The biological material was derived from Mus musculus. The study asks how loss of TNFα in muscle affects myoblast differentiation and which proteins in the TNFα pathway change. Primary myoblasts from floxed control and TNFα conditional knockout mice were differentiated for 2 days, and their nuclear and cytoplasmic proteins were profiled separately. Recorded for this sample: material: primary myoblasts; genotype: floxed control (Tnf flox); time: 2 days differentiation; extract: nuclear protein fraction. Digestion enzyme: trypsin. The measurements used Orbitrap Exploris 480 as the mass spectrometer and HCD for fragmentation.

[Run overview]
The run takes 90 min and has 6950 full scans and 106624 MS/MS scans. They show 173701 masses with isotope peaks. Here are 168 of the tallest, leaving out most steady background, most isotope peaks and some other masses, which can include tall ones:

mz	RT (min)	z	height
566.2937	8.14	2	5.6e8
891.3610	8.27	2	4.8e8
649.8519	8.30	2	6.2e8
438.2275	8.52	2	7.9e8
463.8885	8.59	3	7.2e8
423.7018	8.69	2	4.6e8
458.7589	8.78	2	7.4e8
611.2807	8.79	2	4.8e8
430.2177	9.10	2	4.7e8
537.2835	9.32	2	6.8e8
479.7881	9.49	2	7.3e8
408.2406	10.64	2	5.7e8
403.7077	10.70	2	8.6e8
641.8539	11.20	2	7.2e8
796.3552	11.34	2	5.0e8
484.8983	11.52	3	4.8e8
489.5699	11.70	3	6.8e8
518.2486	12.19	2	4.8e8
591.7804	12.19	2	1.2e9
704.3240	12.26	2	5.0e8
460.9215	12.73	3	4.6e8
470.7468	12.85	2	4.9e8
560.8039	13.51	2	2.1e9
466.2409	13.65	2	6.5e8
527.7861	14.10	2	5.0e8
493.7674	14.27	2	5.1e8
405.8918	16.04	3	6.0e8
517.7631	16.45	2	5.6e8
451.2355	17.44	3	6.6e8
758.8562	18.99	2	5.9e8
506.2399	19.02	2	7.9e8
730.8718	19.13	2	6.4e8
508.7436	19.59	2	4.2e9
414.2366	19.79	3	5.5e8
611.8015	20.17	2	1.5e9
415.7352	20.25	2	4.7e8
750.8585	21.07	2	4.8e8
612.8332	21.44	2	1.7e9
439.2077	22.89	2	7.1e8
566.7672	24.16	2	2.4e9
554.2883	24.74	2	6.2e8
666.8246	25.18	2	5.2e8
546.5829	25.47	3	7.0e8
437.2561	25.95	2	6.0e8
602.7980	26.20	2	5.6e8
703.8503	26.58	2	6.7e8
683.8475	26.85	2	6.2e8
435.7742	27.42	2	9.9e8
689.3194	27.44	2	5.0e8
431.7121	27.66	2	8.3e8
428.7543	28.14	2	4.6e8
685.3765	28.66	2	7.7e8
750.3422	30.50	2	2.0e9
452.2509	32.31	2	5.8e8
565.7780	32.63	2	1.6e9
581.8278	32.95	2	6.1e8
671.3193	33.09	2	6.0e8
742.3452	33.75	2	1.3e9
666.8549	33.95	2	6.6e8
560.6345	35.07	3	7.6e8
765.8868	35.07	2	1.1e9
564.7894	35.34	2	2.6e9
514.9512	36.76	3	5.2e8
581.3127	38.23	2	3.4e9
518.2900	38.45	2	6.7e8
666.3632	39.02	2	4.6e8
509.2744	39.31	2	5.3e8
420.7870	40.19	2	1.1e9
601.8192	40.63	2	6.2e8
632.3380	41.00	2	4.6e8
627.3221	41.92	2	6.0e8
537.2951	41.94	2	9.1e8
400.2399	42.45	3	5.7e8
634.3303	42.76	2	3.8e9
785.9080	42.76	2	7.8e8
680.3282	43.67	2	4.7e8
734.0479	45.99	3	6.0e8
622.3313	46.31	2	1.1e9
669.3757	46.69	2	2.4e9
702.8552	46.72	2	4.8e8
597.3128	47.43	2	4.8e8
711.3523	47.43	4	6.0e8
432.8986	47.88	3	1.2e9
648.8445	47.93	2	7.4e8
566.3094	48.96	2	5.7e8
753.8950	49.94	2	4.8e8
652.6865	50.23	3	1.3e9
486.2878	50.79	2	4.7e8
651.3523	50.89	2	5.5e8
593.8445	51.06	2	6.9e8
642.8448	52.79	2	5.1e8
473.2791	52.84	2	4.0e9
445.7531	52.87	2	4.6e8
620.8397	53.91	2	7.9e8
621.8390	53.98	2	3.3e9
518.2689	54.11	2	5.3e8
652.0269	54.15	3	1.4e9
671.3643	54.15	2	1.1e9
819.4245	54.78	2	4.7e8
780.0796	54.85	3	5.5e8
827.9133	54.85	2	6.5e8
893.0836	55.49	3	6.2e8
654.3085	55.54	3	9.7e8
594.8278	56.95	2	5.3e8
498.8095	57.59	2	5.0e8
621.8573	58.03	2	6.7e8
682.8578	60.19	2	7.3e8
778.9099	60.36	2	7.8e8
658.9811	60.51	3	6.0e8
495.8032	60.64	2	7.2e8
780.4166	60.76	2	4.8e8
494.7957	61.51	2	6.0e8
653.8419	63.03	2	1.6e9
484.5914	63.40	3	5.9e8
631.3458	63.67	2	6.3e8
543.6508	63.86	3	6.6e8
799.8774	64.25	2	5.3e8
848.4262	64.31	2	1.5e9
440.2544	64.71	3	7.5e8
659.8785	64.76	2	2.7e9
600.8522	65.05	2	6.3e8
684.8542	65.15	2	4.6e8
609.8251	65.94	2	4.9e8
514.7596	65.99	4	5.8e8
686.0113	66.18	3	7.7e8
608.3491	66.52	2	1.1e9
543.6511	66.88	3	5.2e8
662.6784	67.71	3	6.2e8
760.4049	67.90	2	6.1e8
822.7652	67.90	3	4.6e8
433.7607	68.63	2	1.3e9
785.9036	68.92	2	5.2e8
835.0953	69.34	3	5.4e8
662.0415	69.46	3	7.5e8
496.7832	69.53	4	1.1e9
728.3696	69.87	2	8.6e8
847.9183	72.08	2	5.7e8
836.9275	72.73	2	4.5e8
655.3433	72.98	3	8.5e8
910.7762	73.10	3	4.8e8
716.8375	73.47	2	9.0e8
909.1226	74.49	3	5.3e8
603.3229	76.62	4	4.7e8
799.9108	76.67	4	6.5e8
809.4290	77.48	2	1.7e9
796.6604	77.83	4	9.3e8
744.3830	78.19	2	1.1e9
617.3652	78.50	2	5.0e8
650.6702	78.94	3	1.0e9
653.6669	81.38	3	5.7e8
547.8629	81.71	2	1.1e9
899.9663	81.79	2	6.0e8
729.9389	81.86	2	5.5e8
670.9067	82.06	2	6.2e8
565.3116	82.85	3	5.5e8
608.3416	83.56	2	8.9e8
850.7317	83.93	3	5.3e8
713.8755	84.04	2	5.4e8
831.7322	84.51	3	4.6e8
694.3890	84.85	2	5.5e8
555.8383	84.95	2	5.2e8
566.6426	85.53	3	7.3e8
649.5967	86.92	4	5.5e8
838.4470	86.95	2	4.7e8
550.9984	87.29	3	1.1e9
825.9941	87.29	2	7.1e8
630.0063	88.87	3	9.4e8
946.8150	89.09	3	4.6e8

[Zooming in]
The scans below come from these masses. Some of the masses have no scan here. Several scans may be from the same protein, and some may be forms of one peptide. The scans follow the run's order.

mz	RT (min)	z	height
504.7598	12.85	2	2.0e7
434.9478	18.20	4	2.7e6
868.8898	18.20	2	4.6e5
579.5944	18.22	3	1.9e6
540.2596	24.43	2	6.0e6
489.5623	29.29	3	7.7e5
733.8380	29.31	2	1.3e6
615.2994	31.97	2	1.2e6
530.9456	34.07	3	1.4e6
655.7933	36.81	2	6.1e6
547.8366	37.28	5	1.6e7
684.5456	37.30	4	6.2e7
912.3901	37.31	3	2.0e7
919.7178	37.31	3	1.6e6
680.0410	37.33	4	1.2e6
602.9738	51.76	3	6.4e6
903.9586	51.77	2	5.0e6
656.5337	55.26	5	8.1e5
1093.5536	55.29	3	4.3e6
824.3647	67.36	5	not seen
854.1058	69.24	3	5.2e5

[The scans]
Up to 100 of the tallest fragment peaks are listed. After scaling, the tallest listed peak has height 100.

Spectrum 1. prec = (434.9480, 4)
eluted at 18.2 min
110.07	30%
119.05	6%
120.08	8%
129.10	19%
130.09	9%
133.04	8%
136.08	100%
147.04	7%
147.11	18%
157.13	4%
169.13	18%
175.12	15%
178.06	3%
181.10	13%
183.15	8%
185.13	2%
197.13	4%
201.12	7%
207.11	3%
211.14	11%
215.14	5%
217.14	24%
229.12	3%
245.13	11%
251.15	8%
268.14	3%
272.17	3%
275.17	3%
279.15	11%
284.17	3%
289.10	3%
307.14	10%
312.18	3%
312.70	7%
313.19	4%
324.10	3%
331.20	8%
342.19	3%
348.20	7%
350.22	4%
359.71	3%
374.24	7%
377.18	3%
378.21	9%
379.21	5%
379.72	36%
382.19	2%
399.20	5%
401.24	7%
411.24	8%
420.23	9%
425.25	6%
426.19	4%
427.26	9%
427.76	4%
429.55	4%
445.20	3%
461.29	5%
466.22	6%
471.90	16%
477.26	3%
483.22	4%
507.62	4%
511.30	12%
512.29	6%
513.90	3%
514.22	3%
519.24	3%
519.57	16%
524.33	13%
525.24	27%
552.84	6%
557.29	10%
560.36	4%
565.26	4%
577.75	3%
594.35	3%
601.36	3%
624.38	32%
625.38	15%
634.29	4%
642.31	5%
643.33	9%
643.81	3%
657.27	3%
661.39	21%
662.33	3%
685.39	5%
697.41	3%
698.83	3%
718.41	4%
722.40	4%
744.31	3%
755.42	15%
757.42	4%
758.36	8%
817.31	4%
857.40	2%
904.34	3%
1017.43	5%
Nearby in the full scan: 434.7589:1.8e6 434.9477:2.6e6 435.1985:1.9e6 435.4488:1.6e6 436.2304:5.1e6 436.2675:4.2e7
Candidate peptides: {"YC[+57.0215]QRPC[+57.0215]DSLHLC[+57.0215]K": "99%"}
From: Zinc finger CCCH-type antiviral protein 1 (Zc3hav1, Q3UPF5)
Interpreted peaks:
* 147.11 = y1
* 307.14 = y2
* 420.23 = y3
* 557.29 = y4
* 279.15 = y4^2
* 379.21 = y6^2
* 565.26 = y9^2
* 377.18 = y9^3
* 471.90 = y11^3
* 525.24 = y12^3
* 324.10 = b2
* 129.10 = y1-H2O
* 130.09 = y1-NH3
* 698.83 = y11-NH3^2
* 445.20 = int(C[+57.0215]QR)
* 110.07 = immonium H
* 133.04 = immonium C(cam)
* 136.08 = immonium Y
Likely also present: LMLHVQK, 2+, precursor 434.76. Ions: b2 245.13, y2 275.17, y3 374.24, y4 511.30, b5 594.35, y5 624.38, b6 722.40, y6 755.42

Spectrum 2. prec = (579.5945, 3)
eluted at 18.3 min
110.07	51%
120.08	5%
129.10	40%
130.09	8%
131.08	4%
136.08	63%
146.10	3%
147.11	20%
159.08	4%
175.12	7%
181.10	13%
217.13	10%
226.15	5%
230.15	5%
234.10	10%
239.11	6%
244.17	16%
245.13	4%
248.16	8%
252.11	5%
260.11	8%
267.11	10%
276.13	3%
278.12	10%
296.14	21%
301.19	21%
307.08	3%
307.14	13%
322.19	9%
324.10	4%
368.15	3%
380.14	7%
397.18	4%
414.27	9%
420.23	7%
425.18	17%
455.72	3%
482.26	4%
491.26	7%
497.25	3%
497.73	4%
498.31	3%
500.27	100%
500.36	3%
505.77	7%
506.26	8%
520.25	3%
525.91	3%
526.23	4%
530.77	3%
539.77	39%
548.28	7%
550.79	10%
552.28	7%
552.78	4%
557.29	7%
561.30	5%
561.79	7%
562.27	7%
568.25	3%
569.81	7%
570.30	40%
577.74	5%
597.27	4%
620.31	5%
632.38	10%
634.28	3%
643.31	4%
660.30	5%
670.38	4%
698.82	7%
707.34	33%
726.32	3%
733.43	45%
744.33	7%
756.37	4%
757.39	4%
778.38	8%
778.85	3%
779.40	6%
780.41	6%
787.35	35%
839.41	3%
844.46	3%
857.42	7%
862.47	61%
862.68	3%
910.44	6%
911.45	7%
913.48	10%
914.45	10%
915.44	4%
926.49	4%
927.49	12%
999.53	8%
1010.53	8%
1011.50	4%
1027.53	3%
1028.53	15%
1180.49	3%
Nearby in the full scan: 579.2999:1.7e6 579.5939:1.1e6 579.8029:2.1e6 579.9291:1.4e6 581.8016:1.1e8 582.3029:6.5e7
Same neutral mass as scan 1, in a different charge state and at about the same time. Shared peaks include scan 1's b2, y1, y2, y3 and y4.
Candidate peptides: {"YC[+57.0215]QRPC[+57.0215]DSLHLC[+57.0215]K": "99%"}
From: Zinc finger CCCH-type antiviral protein 1 (Zc3hav1, Q3UPF5)
Interpreted peaks:
* 147.11 = y1
* 307.14 = y2
* 420.23 = y3
* 557.29 = y4
* 643.31 = y10^2
* 707.34 = y11^2
* 787.35 = y12^2
* 324.10 = b2
* 1180.49 = b9
* 129.10 = y1-H2O
* 130.09 = y1-NH3
* 698.82 = y11-NH3^2
* 778.85 = y12-NH3^2
* 110.07 = immonium H
* 136.08 = immonium Y

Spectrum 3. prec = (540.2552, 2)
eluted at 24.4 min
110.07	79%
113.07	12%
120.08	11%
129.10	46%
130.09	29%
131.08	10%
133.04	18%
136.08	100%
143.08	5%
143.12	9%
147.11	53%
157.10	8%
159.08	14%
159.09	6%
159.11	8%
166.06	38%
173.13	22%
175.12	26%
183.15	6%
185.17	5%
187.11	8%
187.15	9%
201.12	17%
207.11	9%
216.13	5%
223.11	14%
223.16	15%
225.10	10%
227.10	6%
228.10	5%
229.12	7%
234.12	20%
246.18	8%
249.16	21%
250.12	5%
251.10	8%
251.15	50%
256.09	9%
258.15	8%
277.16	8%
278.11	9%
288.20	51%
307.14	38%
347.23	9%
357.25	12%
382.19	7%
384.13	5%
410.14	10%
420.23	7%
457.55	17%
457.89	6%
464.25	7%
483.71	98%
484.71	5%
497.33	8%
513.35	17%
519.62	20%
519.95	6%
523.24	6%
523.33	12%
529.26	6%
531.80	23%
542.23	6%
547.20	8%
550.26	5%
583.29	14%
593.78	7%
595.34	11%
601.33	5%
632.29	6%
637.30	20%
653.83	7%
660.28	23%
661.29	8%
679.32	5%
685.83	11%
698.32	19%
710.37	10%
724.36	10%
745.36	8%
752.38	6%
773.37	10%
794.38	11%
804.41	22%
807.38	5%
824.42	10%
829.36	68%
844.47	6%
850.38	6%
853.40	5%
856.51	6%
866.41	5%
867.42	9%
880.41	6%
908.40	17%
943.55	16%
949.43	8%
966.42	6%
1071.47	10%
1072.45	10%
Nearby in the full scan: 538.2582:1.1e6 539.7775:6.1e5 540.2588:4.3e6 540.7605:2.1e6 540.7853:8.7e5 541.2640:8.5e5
Candidate peptides: {"IHMDYIC[+57.0215]K": "99%"}
From: Zinc finger CCCH-type antiviral protein 1 (Zc3hav1, Q3UPF5)
Interpreted peaks:
* 147.11 = y1
* 307.14 = y2
* 420.23 = y3
* 583.29 = y4
* 698.32 = y5
* 829.36 = y6
* 966.42 = y7
* 483.71 = y7^2
* 251.15 = b2
* 382.19 = b3
* 660.28 = b5
* 773.37 = b6
* 129.10 = y1-H2O
* 130.09 = y1-NH3
* 223.16 = a2
* 632.29 = a5
* 384.13 = int(HMD)
* 410.14 = int(MDY)
* 547.20 = int(HMDY)
* 110.07 = immonium H
* 133.04 = immonium C(cam)
* 136.08 = immonium Y

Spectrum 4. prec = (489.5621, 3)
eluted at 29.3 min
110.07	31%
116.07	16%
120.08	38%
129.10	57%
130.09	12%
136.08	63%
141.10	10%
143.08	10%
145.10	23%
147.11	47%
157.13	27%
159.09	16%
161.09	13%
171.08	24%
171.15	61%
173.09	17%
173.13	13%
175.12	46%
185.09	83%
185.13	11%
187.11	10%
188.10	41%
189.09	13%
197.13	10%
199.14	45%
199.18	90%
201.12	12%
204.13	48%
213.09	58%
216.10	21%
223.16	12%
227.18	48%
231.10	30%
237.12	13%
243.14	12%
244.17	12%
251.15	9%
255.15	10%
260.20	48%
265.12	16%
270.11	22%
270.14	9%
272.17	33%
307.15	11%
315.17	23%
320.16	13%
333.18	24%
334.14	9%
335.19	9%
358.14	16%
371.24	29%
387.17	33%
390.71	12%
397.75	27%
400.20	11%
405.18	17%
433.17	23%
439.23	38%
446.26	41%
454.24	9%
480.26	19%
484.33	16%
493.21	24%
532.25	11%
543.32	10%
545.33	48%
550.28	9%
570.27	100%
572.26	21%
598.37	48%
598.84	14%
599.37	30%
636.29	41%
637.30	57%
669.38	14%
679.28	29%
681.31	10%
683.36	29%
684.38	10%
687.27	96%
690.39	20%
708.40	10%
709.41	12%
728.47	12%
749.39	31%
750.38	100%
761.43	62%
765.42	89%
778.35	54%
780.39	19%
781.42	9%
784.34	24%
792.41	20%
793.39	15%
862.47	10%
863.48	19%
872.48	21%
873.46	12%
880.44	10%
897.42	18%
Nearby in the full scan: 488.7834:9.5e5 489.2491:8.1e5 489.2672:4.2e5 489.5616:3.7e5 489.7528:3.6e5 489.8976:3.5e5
Candidate peptides: {"RQN[+0.9840]GDDPLMTYR": "98%"}
From: Prelamin-A/C (Lmna, P48678)
Interpreted peaks:
* 175.12 = y1
* 439.23 = y3
* 570.27 = y4
* 683.36 = y5
* 390.71 = y6^2
* 400.20 = b3
* 572.26 = b5
* 687.27 = b6
* 784.34 = b7
* 897.42 = b8
* 333.18 = y5-H2O^2
* 136.08 = immonium Y

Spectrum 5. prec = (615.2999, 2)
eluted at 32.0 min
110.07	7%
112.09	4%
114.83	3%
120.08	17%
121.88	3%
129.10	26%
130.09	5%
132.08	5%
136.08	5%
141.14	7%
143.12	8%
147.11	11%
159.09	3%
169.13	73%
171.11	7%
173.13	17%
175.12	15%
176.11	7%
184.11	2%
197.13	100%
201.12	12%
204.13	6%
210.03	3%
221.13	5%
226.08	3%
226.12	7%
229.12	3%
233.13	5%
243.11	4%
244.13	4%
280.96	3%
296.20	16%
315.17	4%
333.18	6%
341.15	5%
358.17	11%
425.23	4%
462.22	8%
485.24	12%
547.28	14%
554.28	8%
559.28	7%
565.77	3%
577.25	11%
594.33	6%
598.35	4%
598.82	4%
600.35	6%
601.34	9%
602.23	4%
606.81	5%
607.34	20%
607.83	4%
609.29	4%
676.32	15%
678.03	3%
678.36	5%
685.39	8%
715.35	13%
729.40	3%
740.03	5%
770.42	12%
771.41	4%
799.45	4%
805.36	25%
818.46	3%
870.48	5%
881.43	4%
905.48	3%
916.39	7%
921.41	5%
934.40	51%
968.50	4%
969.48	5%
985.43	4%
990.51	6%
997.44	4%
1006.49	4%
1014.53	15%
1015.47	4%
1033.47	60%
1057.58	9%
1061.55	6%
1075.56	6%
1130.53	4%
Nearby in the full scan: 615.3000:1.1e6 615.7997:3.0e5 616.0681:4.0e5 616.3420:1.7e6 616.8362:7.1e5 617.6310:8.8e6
Candidate peptides: unidentified

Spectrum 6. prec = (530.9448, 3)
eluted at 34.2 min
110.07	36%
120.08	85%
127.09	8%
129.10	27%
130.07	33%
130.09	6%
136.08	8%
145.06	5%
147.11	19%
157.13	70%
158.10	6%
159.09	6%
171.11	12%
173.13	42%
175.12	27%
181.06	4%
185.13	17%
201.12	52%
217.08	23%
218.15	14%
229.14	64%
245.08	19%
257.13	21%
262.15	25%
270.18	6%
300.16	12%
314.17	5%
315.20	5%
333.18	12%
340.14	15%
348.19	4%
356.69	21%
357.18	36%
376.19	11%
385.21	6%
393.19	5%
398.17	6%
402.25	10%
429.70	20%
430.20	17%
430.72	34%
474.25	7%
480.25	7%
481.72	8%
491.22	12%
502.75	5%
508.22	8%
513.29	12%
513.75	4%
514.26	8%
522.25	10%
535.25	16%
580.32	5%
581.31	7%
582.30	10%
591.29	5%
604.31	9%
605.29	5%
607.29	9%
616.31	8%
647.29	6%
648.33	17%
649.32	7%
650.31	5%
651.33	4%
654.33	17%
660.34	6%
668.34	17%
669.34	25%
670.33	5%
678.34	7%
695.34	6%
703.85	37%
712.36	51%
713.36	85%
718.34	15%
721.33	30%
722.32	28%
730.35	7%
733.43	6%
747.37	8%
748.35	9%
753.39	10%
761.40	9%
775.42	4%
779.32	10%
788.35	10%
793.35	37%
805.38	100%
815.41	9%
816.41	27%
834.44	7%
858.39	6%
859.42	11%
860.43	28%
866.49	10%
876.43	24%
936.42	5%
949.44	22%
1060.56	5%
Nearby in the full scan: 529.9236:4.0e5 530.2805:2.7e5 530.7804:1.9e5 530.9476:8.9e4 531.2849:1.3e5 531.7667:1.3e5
Candidate peptides: {"AISC[+57.0215]VGHLVGHLGDR": "90%"}
From: Cullin-associated NEDD8-dissociated protein 2 (Cand2, Q6ZQ73)
Interpreted peaks:
* 175.12 = y1
* 654.33 = y6
* 753.39 = y7
* 866.49 = y8
* 1060.56 = y10
* 580.32 = y11^2
* 660.34 = y12^2
* 703.85 = y13^2
* 185.13 = b2
* 651.33 = b13^2
* 695.34 = y13-NH3^2
* 157.13 = a2
* 110.07 = immonium H

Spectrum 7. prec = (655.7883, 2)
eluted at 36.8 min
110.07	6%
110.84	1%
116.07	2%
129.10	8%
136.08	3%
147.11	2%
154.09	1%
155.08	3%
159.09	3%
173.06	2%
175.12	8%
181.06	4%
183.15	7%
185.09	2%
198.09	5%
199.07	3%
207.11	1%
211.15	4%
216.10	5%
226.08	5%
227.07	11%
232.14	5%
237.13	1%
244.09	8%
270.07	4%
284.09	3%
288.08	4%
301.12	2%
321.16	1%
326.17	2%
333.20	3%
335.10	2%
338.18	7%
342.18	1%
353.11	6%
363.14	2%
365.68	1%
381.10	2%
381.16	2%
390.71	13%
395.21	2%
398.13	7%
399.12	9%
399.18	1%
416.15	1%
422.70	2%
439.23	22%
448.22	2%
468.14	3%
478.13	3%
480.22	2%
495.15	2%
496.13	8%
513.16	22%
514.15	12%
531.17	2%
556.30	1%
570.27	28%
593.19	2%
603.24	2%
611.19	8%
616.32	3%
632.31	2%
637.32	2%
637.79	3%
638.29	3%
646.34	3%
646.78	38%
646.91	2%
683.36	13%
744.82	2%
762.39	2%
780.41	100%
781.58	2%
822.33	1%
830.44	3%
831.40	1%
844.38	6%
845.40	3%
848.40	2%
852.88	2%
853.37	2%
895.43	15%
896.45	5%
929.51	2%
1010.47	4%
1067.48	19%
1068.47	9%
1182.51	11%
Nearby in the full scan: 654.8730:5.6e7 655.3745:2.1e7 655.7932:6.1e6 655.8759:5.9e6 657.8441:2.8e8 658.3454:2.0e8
Relative to scan 4, the neutral mass is about 156.10 Da lighter. The peaks in common include that scan's y1, y3, y4, y5 and y6^2. Moved by the same mass: that scan's b3 to 244.09 (b2 here), b5 to 416.15 (b4 here), b6 to 531.17 (b5 here).
Candidate peptides: {"QN[+0.9840]GDDPLMTYR": "99%"}
From: Prelamin-A/C (Lmna, P48678)
Interpreted peaks:
* 175.12 = y1
* 338.18 = y2
* 439.23 = y3
* 570.27 = y4
* 683.36 = y5
* 342.18 = y5^2
* 780.41 = y6
* 390.71 = y6^2
* 895.43 = y7
* 448.22 = y7^2
* 1010.47 = y8
* 1067.48 = y9
* 1182.51 = y10
* 244.09 = b2
* 301.12 = b3
* 416.15 = b4
* 531.17 = b5
* 321.16 = y2-NH3
* 762.39 = y6-H2O
* 226.08 = b2-H2O
* 227.07 = b2-NH3
* 284.09 = b3-NH3
* 398.13 = b4-H2O
* 399.12 = b4-NH3
* 513.16 = b5-H2O
* 514.15 = b5-NH3
* 611.19 = b6-NH3
* 216.10 = a2
* 646.78 = parent-H2O^2
* 173.06 = int(N[+0.9840]G)
* 183.15 = int(PL-CO)
* 211.15 = int(PL)
* 288.08 = int(N[+0.9840]GD)
* 326.17 = int(DPL)
* 136.08 = immonium Y

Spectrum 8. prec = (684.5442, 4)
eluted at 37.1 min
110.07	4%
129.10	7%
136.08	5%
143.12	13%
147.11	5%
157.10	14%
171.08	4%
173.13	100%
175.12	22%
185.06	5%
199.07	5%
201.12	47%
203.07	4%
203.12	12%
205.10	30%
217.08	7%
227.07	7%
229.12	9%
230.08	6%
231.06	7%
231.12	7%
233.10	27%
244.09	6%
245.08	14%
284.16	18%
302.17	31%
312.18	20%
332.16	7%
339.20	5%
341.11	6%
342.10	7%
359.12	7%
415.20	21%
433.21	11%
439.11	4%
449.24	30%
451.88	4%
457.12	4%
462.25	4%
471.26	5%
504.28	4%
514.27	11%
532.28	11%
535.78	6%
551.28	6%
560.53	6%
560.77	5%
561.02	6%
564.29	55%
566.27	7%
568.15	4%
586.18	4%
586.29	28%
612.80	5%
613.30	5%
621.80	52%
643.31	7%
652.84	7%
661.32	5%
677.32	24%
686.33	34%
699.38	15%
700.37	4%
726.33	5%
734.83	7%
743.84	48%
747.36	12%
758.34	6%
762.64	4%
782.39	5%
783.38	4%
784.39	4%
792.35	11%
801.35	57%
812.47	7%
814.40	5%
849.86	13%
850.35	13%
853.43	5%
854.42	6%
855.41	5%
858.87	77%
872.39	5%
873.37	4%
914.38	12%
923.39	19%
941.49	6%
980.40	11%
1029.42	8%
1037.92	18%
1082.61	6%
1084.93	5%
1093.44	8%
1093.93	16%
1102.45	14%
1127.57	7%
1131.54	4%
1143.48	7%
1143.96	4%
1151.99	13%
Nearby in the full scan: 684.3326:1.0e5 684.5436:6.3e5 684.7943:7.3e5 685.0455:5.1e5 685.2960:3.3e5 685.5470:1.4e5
Candidate peptides: {"SLTMVEDNEDDDEDGEELLHHHR": "99%"}
From: Prelamin-A/C (Lmna, P48678)
Interpreted peaks:
* 175.12 = y1
* 312.18 = y2
* 449.24 = y3
* 586.29 = y4
* 699.38 = y5
* 812.47 = y6
* 471.26 = y7^2
* 535.78 = y8^2
* 1127.57 = y9
* 564.29 = y9^2
* 621.80 = y10^2
* 686.33 = y11^2
* 743.84 = y12^2
* 801.35 = y13^2
* 858.87 = y14^2
* 923.39 = y15^2
* 980.40 = y16^2
* 1037.92 = y17^2
* 1102.45 = y18^2
* 1151.99 = y19^2
* 201.12 = b2
* 302.17 = b3
* 433.21 = b4
* 532.28 = b5
* 661.32 = b6
* 1143.96 = b20^2
* 462.25 = y7-H2O^2
* 612.80 = y10-H2O^2
* 677.32 = y11-H2O^2
* 734.83 = y12-H2O^2
* 792.35 = y13-H2O^2
* 849.86 = y14-H2O^2
* 850.35 = y14-NH3^2
* 914.38 = y15-H2O^2
* 1029.42 = y17-NH3^2
* 1093.44 = y18-H2O^2
* 1093.93 = y18-NH3^2
* 284.16 = b3-H2O
* 415.20 = b4-H2O
* 514.27 = b5-H2O
* 643.31 = b6-H2O
* 758.34 = b7-H2O
* 872.39 = b8-H2O
* 873.37 = b8-NH3
* 173.13 = a2
* 504.28 = a5
* 203.07 = int(DD-CO)
* 203.12 = int(MV-CO)
* 205.10 = int(TM-CO)
* 217.08 = int(ED-CO)
* 227.07 = int(ED-H2O)
* 229.12 = int(VE)
* 230.08 = int(DN)
* 231.06 = int(DD)
* 231.12 = int(MV)
* 233.10 = int(TM)
* 244.09 = int(NE)
* 245.08 = int(ED)
* 332.16 = int(TMV)
* 341.11 = int(EDN-H2O)
* 359.12 = int(EDN)
* 110.07 = immonium H
* 613.30 = y10-H2O^2 iso1

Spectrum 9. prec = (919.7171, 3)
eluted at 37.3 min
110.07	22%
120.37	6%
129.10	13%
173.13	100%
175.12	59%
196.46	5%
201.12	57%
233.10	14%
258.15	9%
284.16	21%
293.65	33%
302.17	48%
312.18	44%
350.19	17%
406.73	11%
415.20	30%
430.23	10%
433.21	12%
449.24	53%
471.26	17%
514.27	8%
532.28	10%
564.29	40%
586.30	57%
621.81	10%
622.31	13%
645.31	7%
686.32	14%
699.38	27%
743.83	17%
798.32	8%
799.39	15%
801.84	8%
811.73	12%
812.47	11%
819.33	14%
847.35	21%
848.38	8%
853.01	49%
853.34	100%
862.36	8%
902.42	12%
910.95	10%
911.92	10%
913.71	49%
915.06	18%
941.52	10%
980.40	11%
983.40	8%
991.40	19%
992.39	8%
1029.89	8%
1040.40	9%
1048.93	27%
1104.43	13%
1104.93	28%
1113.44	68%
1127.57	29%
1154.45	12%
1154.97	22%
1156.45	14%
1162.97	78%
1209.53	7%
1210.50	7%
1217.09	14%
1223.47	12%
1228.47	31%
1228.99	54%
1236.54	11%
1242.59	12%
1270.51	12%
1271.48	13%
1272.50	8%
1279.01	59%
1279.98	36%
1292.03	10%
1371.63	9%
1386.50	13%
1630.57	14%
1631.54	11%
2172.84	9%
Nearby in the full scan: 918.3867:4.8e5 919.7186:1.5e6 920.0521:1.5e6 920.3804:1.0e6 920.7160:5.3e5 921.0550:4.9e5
Relative to scan 8, the neutral mass is about 21.98 Da heavier. The peaks in common include that scan's y6, y7^2, y9, y9^2, y10^2, y11^2, y12^2 and y16^2. Moved by the same mass, divided by the ion's charge: that scan's b20^2 to 1154.97, y17^2 to 1048.93, y18^2 to 1113.44, y19^2 to 1162.97.
Candidate peptides: {"SLTMVEDNEDDDEDGEELLHHHR + a sodium ion in place of a proton (+21.982 Da) (site open)": "90%"}
From: Prelamin-A/C (Lmna, P48678)
Interpreted peaks:
* 175.12 = y1
* 312.18 = y2
* 449.24 = y3
* 586.30 = y4
* 293.65 = y4^2
* 699.38 = y5
* 350.19 = y5^2
* 812.47 = y6
* 406.73 = y6^2
* 941.52 = y7
* 471.26 = y7^2
* 1127.57 = y9
* 564.29 = y9^2
* 1242.59 = y10
* 621.81 = y10^2
* 1371.63 = y11
* 686.32 = y11^2
* 743.83 = y12^2
* 980.40 = y16^2
* 1048.93 = y17^2
* 1113.44 = y18^2
* 1162.97 = y19^2
* 1228.47 = y20^2
* 819.33 = y20^3
* 1279.01 = y21^2
* 853.01 = y21^3
* 201.12 = b2
* 302.17 = b3
* 433.21 = b4
* 532.28 = b5
* 798.32 = b7
* 1156.45 = b10
* 1271.48 = b11
* 1386.50 = b12
* 1630.57 = b14
* 1154.97 = b20^2
* 1223.47 = b21^2
* 1292.03 = b22^2
* 1040.40 = y17-NH3^2
* 1104.43 = y18-H2O^2
* 1104.93 = y18-NH3^2
* 1154.45 = y19-NH3^2
* 1270.51 = y21-NH3^2
* 284.16 = b3-H2O
* 415.20 = b4-H2O
* 514.27 = b5-H2O
* 173.13 = a2
* 913.71 = parent-H2O^3
* 233.10 = int(TM)
* 110.07 = immonium H
* 622.31 = y10^2 iso1

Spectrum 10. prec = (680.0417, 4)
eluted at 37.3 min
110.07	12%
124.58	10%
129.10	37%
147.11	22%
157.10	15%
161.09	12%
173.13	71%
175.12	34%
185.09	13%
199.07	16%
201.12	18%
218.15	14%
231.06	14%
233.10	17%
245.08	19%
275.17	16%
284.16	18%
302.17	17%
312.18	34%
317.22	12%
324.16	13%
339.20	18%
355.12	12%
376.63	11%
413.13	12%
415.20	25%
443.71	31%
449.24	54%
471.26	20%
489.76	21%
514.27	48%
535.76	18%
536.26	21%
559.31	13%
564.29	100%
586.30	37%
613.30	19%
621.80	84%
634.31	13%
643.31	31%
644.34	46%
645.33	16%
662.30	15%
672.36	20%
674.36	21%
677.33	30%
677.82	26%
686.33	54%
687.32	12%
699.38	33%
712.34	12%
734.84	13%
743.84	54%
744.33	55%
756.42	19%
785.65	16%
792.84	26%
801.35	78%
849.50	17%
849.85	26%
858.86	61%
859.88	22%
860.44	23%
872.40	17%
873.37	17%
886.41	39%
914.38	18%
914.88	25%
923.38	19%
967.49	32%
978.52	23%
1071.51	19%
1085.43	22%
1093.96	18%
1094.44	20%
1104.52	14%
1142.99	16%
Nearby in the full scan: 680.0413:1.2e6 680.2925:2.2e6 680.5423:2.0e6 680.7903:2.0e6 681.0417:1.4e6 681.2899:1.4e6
Candidate peptides: {"SLTMVEDNE[-18.0106]DDDEDGEELLHHHR": "25%", "SLTMVE[-18.0106]DNEDDDEDGEELLHHHR": "25%", "SLTMVED[-18.0106]NEDDDEDGEELLHHHR": "20%", "SLTMVEDNED[-18.0106]DDEDGEELLHHHR": "10%"}
The peaks do not settle the modification site.
From: Prelamin-A/C (Lmna, P48678)
Interpreted peaks under the best match:
* 175.12 = y1
* 312.18 = y2
* 449.24 = y3
* 586.30 = y4
* 699.38 = y5
* 471.26 = y7^2
* 564.29 = y9^2
* 621.80 = y10^2
* 686.33 = y11^2
* 743.84 = y12^2
* 801.35 = y13^2
* 858.86 = y14^2
* 914.38 = y15^2
* 1142.99 = y19^2
* 201.12 = b2
* 302.17 = b3
* 613.30 = y10-NH3^2
* 677.33 = y11-H2O^2
* 677.82 = y11-NH3^2
* 734.84 = y12-H2O^2
* 792.84 = y13-NH3^2
* 849.85 = y14-H2O^2
* 284.16 = b3-H2O
* 415.20 = b4-H2O
* 514.27 = b5-H2O
* 643.31 = b6-H2O
* 873.37 = b8-NH3
* 173.13 = a2
* 231.06 = int(DD)
* 233.10 = int(TM)
* 245.08 = int(ED)
* 110.07 = immonium H
* 914.88 = y15^2 iso1

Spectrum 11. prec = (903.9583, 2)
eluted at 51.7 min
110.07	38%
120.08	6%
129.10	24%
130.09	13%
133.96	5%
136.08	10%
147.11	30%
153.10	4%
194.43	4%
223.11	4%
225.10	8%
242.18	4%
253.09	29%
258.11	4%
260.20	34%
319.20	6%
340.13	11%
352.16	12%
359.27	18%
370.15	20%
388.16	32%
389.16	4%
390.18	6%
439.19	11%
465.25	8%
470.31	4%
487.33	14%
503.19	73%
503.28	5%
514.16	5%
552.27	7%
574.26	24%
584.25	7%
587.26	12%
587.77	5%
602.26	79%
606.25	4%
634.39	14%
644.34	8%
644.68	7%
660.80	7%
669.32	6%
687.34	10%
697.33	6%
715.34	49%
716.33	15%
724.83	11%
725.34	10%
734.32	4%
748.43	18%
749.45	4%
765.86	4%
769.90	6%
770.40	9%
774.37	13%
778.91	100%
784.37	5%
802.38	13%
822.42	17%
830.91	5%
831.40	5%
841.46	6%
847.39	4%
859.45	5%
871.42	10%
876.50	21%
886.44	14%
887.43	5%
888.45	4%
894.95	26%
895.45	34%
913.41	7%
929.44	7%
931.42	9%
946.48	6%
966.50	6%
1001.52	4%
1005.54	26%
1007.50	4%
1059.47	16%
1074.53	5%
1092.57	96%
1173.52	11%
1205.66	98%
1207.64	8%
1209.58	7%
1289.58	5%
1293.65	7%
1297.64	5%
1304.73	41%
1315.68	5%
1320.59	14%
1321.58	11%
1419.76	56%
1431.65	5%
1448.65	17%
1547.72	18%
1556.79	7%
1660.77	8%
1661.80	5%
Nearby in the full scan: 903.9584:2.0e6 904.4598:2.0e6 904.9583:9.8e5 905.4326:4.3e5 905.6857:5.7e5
Candidate peptides: {"YSHDVLSEQNFQVLK": "99%"}
From: Zinc finger CCCH-type antiviral protein 1 (Zc3hav1, Q3UPF5)
Interpreted peaks:
* 147.11 = y1
* 260.20 = y2
* 359.27 = y3
* 487.33 = y4
* 634.39 = y5
* 748.43 = y6
* 876.50 = y7
* 1005.54 = y8
* 503.28 = y8^2
* 1092.57 = y9
* 1205.66 = y10
* 1304.73 = y11
* 1419.76 = y12
* 1556.79 = y13
* 778.91 = y13^2
* 822.42 = y14^2
* 388.16 = b3
* 503.19 = b4
* 602.26 = b5
* 715.34 = b6
* 802.38 = b7
* 931.42 = b8
* 1059.47 = b9
* 1173.52 = b10
* 587.26 = b10^2
* 1320.59 = b11
* 660.80 = b11^2
* 1448.65 = b12
* 724.83 = b12^2
* 1547.72 = b13
* 774.37 = b13^2
* 830.91 = b14^2
* 129.10 = y1-H2O
* 130.09 = y1-NH3
* 242.18 = y2-H2O
* 769.90 = y13-H2O^2
* 770.40 = y13-NH3^2
* 370.15 = b3-H2O
* 584.25 = b5-H2O
* 697.33 = b6-H2O
* 784.37 = b7-H2O
* 913.41 = b8-H2O
* 765.86 = b13-NH3^2
* 223.11 = a2
* 574.26 = a5
* 894.95 = parent-H2O^2
* 895.45 = parent-NH3^2
* 225.10 = int(SH)
* 253.09 = int(HD)
* 258.11 = int(EQ)
* 340.13 = int(SHD)
* 352.16 = int(HDV)
* 390.18 = int(QNF)
* 439.19 = int(SHDV)
* 465.25 = int(HDVL)
* 110.07 = immonium H
* 120.08 = immonium F
* 136.08 = immonium Y

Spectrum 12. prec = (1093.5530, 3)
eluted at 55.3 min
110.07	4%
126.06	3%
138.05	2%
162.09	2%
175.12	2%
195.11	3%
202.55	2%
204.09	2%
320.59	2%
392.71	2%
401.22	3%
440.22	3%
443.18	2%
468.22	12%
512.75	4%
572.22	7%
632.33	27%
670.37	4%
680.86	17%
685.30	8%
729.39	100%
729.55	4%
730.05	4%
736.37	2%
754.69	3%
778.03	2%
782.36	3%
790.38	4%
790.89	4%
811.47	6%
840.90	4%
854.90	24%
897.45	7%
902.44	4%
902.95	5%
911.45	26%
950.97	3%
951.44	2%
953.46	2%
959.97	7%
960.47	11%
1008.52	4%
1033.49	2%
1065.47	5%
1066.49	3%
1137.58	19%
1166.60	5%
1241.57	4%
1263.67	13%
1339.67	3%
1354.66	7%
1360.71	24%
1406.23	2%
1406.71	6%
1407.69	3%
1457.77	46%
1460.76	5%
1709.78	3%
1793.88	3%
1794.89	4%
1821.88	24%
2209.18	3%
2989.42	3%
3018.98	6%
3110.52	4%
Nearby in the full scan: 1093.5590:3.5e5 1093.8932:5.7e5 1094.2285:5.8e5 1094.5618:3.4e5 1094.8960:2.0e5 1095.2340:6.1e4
Candidate peptides: {"GSSVHPPPGHAIPSEEELPPPPEEPVTLPER": "90%"}
From: Filamin-binding LIM protein 1 (Fblim1, Q71FD7)
Interpreted peaks:
* 175.12 = y1
* 401.22 = y3
* 811.47 = y7
* 1166.60 = y10
* 1263.67 = y11
* 632.33 = y11^2
* 1360.71 = y12
* 680.86 = y12^2
* 1457.77 = y13
* 729.39 = y13^2
* 1406.23 = y26^2
* 468.22 = b5
* 953.46 = b10
* 512.75 = b11^2
* 1137.58 = b12
* 790.38 = b16^2
* 854.90 = b17^2
* 1821.88 = b18
* 911.45 = b18^2
* 959.97 = b19^2
* 902.44 = b18-H2O^2
* 950.97 = b19-H2O^2
* 440.22 = a5
* 1793.88 = a18
* 195.11 = int(PP)
* 443.18 = int(PSEE)
* 572.22 = int(PSEEE)
* 685.30 = int(PSEEEL)
* 110.07 = immonium H
* 902.95 = b18-H2O^2 iso1
* 960.47 = b19^2 iso1
* 1794.89 = a18 iso1

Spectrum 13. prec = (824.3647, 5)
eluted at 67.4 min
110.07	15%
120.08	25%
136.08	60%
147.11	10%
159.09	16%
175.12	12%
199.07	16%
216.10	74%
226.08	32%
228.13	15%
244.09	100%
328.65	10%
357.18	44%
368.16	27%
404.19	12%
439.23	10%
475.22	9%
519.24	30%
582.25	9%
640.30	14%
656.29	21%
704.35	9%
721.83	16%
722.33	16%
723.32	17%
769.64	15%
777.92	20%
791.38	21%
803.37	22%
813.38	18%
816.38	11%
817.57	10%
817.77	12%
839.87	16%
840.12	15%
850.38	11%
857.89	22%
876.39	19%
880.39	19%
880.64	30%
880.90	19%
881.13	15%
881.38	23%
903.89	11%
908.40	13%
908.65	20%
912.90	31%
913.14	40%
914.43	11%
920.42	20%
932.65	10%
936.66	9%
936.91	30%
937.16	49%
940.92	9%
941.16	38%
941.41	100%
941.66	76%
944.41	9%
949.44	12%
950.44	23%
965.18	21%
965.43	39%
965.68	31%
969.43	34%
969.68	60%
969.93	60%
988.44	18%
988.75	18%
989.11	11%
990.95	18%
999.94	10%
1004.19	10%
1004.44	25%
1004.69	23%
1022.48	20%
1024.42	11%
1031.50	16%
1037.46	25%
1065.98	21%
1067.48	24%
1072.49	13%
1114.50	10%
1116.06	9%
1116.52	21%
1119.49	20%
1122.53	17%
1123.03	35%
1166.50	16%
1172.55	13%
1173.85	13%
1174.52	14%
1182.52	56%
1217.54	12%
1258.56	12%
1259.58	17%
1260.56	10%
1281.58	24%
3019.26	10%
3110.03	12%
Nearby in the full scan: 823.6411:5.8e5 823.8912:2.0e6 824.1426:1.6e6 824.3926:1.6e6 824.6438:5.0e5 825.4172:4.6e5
Candidate peptides: {"NELNEYTQYGHESPSHTSSEINSAYLESFFHSC[+57.0215]PR": "99%"}
From: Zinc finger CCCH-type antiviral protein 1 (Zc3hav1, Q3UPF5)
Interpreted peaks:
* 175.12 = y1
* 519.24 = y4
* 656.29 = y5
* 328.65 = y5^2
* 803.37 = y6
* 950.44 = y7
* 1037.46 = y8
* 1166.50 = y9
* 640.30 = y10^2
* 721.83 = y11^2
* 857.89 = y14^2
* 914.43 = y15^2
* 1022.48 = y17^2
* 1065.98 = y18^2
* 1116.52 = y19^2
* 969.43 = y25^3
* 988.44 = y26^3
* 244.09 = b2
* 357.18 = b3
* 969.93 = y16-H2O^2
* 226.08 = b2-H2O
* 582.25 = b5-H2O
* 216.10 = a2
* 110.07 = immonium H
* 120.08 = immonium F
* 136.08 = immonium Y
* 722.33 = y11^2 iso1
Likely also present: FGYVDFESAEDLEK, 2+, precursor 824.87. Ions: y1 147.11, b3 368.16, y6 704.35, y7 791.38, y8 920.42, y10 1182.52, y11 1281.58

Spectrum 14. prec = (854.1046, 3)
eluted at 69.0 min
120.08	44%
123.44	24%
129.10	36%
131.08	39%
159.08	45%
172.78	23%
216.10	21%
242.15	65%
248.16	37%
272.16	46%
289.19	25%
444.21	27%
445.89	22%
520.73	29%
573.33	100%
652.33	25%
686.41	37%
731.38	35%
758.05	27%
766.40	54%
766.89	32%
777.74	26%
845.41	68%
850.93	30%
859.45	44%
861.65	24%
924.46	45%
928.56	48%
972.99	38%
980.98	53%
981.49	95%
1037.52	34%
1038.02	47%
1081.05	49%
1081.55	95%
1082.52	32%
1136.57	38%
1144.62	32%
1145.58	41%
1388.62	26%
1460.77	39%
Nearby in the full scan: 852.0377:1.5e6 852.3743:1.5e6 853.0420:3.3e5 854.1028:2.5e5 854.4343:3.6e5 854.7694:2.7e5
Candidate peptides: no peptide assigned

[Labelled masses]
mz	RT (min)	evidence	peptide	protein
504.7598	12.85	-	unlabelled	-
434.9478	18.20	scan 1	YC[+57.0215]QRPC[+57.0215]DSLHLC[+57.0215]K	Zc3hav1
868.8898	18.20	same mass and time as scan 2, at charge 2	YC[+57.0215]QRPC[+57.0215]DSLHLC[+57.0215]K	Zc3hav1
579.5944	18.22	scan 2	YC[+57.0215]QRPC[+57.0215]DSLHLC[+57.0215]K	Zc3hav1
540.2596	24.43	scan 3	IHMDYIC[+57.0215]K	Zc3hav1
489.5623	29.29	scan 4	RQN[+0.9840]GDDPLMTYR	Lmna
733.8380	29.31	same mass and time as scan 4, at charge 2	RQN[+0.9840]GDDPLMTYR	Lmna
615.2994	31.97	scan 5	unlabelled	-
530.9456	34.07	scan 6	AISC[+57.0215]VGHLVGHLGDR	Cand2
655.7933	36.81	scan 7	QN[+0.9840]GDDPLMTYR	Lmna
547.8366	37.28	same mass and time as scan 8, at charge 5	SLTMVEDNEDDDEDGEELLHHHR	Lmna
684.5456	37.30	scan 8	SLTMVEDNEDDDEDGEELLHHHR	Lmna
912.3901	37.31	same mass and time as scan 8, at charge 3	SLTMVEDNEDDDEDGEELLHHHR	Lmna
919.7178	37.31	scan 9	SLTMVEDNEDDDEDGEELLHHHR, carrying a sodium ion in place of a proton (+21.982 Da) at an undetermined site	Lmna
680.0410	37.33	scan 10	SLTMVEDNE[-18.0106]DDDEDGEELLHHHR (site uncertain)	Lmna
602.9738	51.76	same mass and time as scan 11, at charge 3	YSHDVLSEQNFQVLK	Zc3hav1
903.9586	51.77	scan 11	YSHDVLSEQNFQVLK	Zc3hav1
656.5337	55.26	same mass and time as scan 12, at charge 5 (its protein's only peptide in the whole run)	GSSVHPPPGHAIPSEEELPPPPEEPVTLPER	Fblim1 (rests on one peptide)
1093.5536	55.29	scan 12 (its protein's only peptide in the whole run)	GSSVHPPPGHAIPSEEELPPPPEEPVTLPER	Fblim1 (rests on one peptide)
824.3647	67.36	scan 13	NELNEYTQYGHESPSHTSSEINSAYLESFFHSC[+57.0215]PR	Zc3hav1
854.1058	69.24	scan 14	unlabelled	-

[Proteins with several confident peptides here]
- Scans 1, 2, 3, 11 and 13: 4 peptides of Zinc finger CCCH-type antiviral protein 1 (Zc3hav1, Q3UPF5). These scans cover residues 77-89, 108-122, 703-737 and 883-890 of its 946 residues.
- Scans 4, 7, 8, 9 and 10: 3 peptides of Prelamin-A/C (Lmna, P48678). These scans cover residues 471-482 and 546-568 of its 665 residues.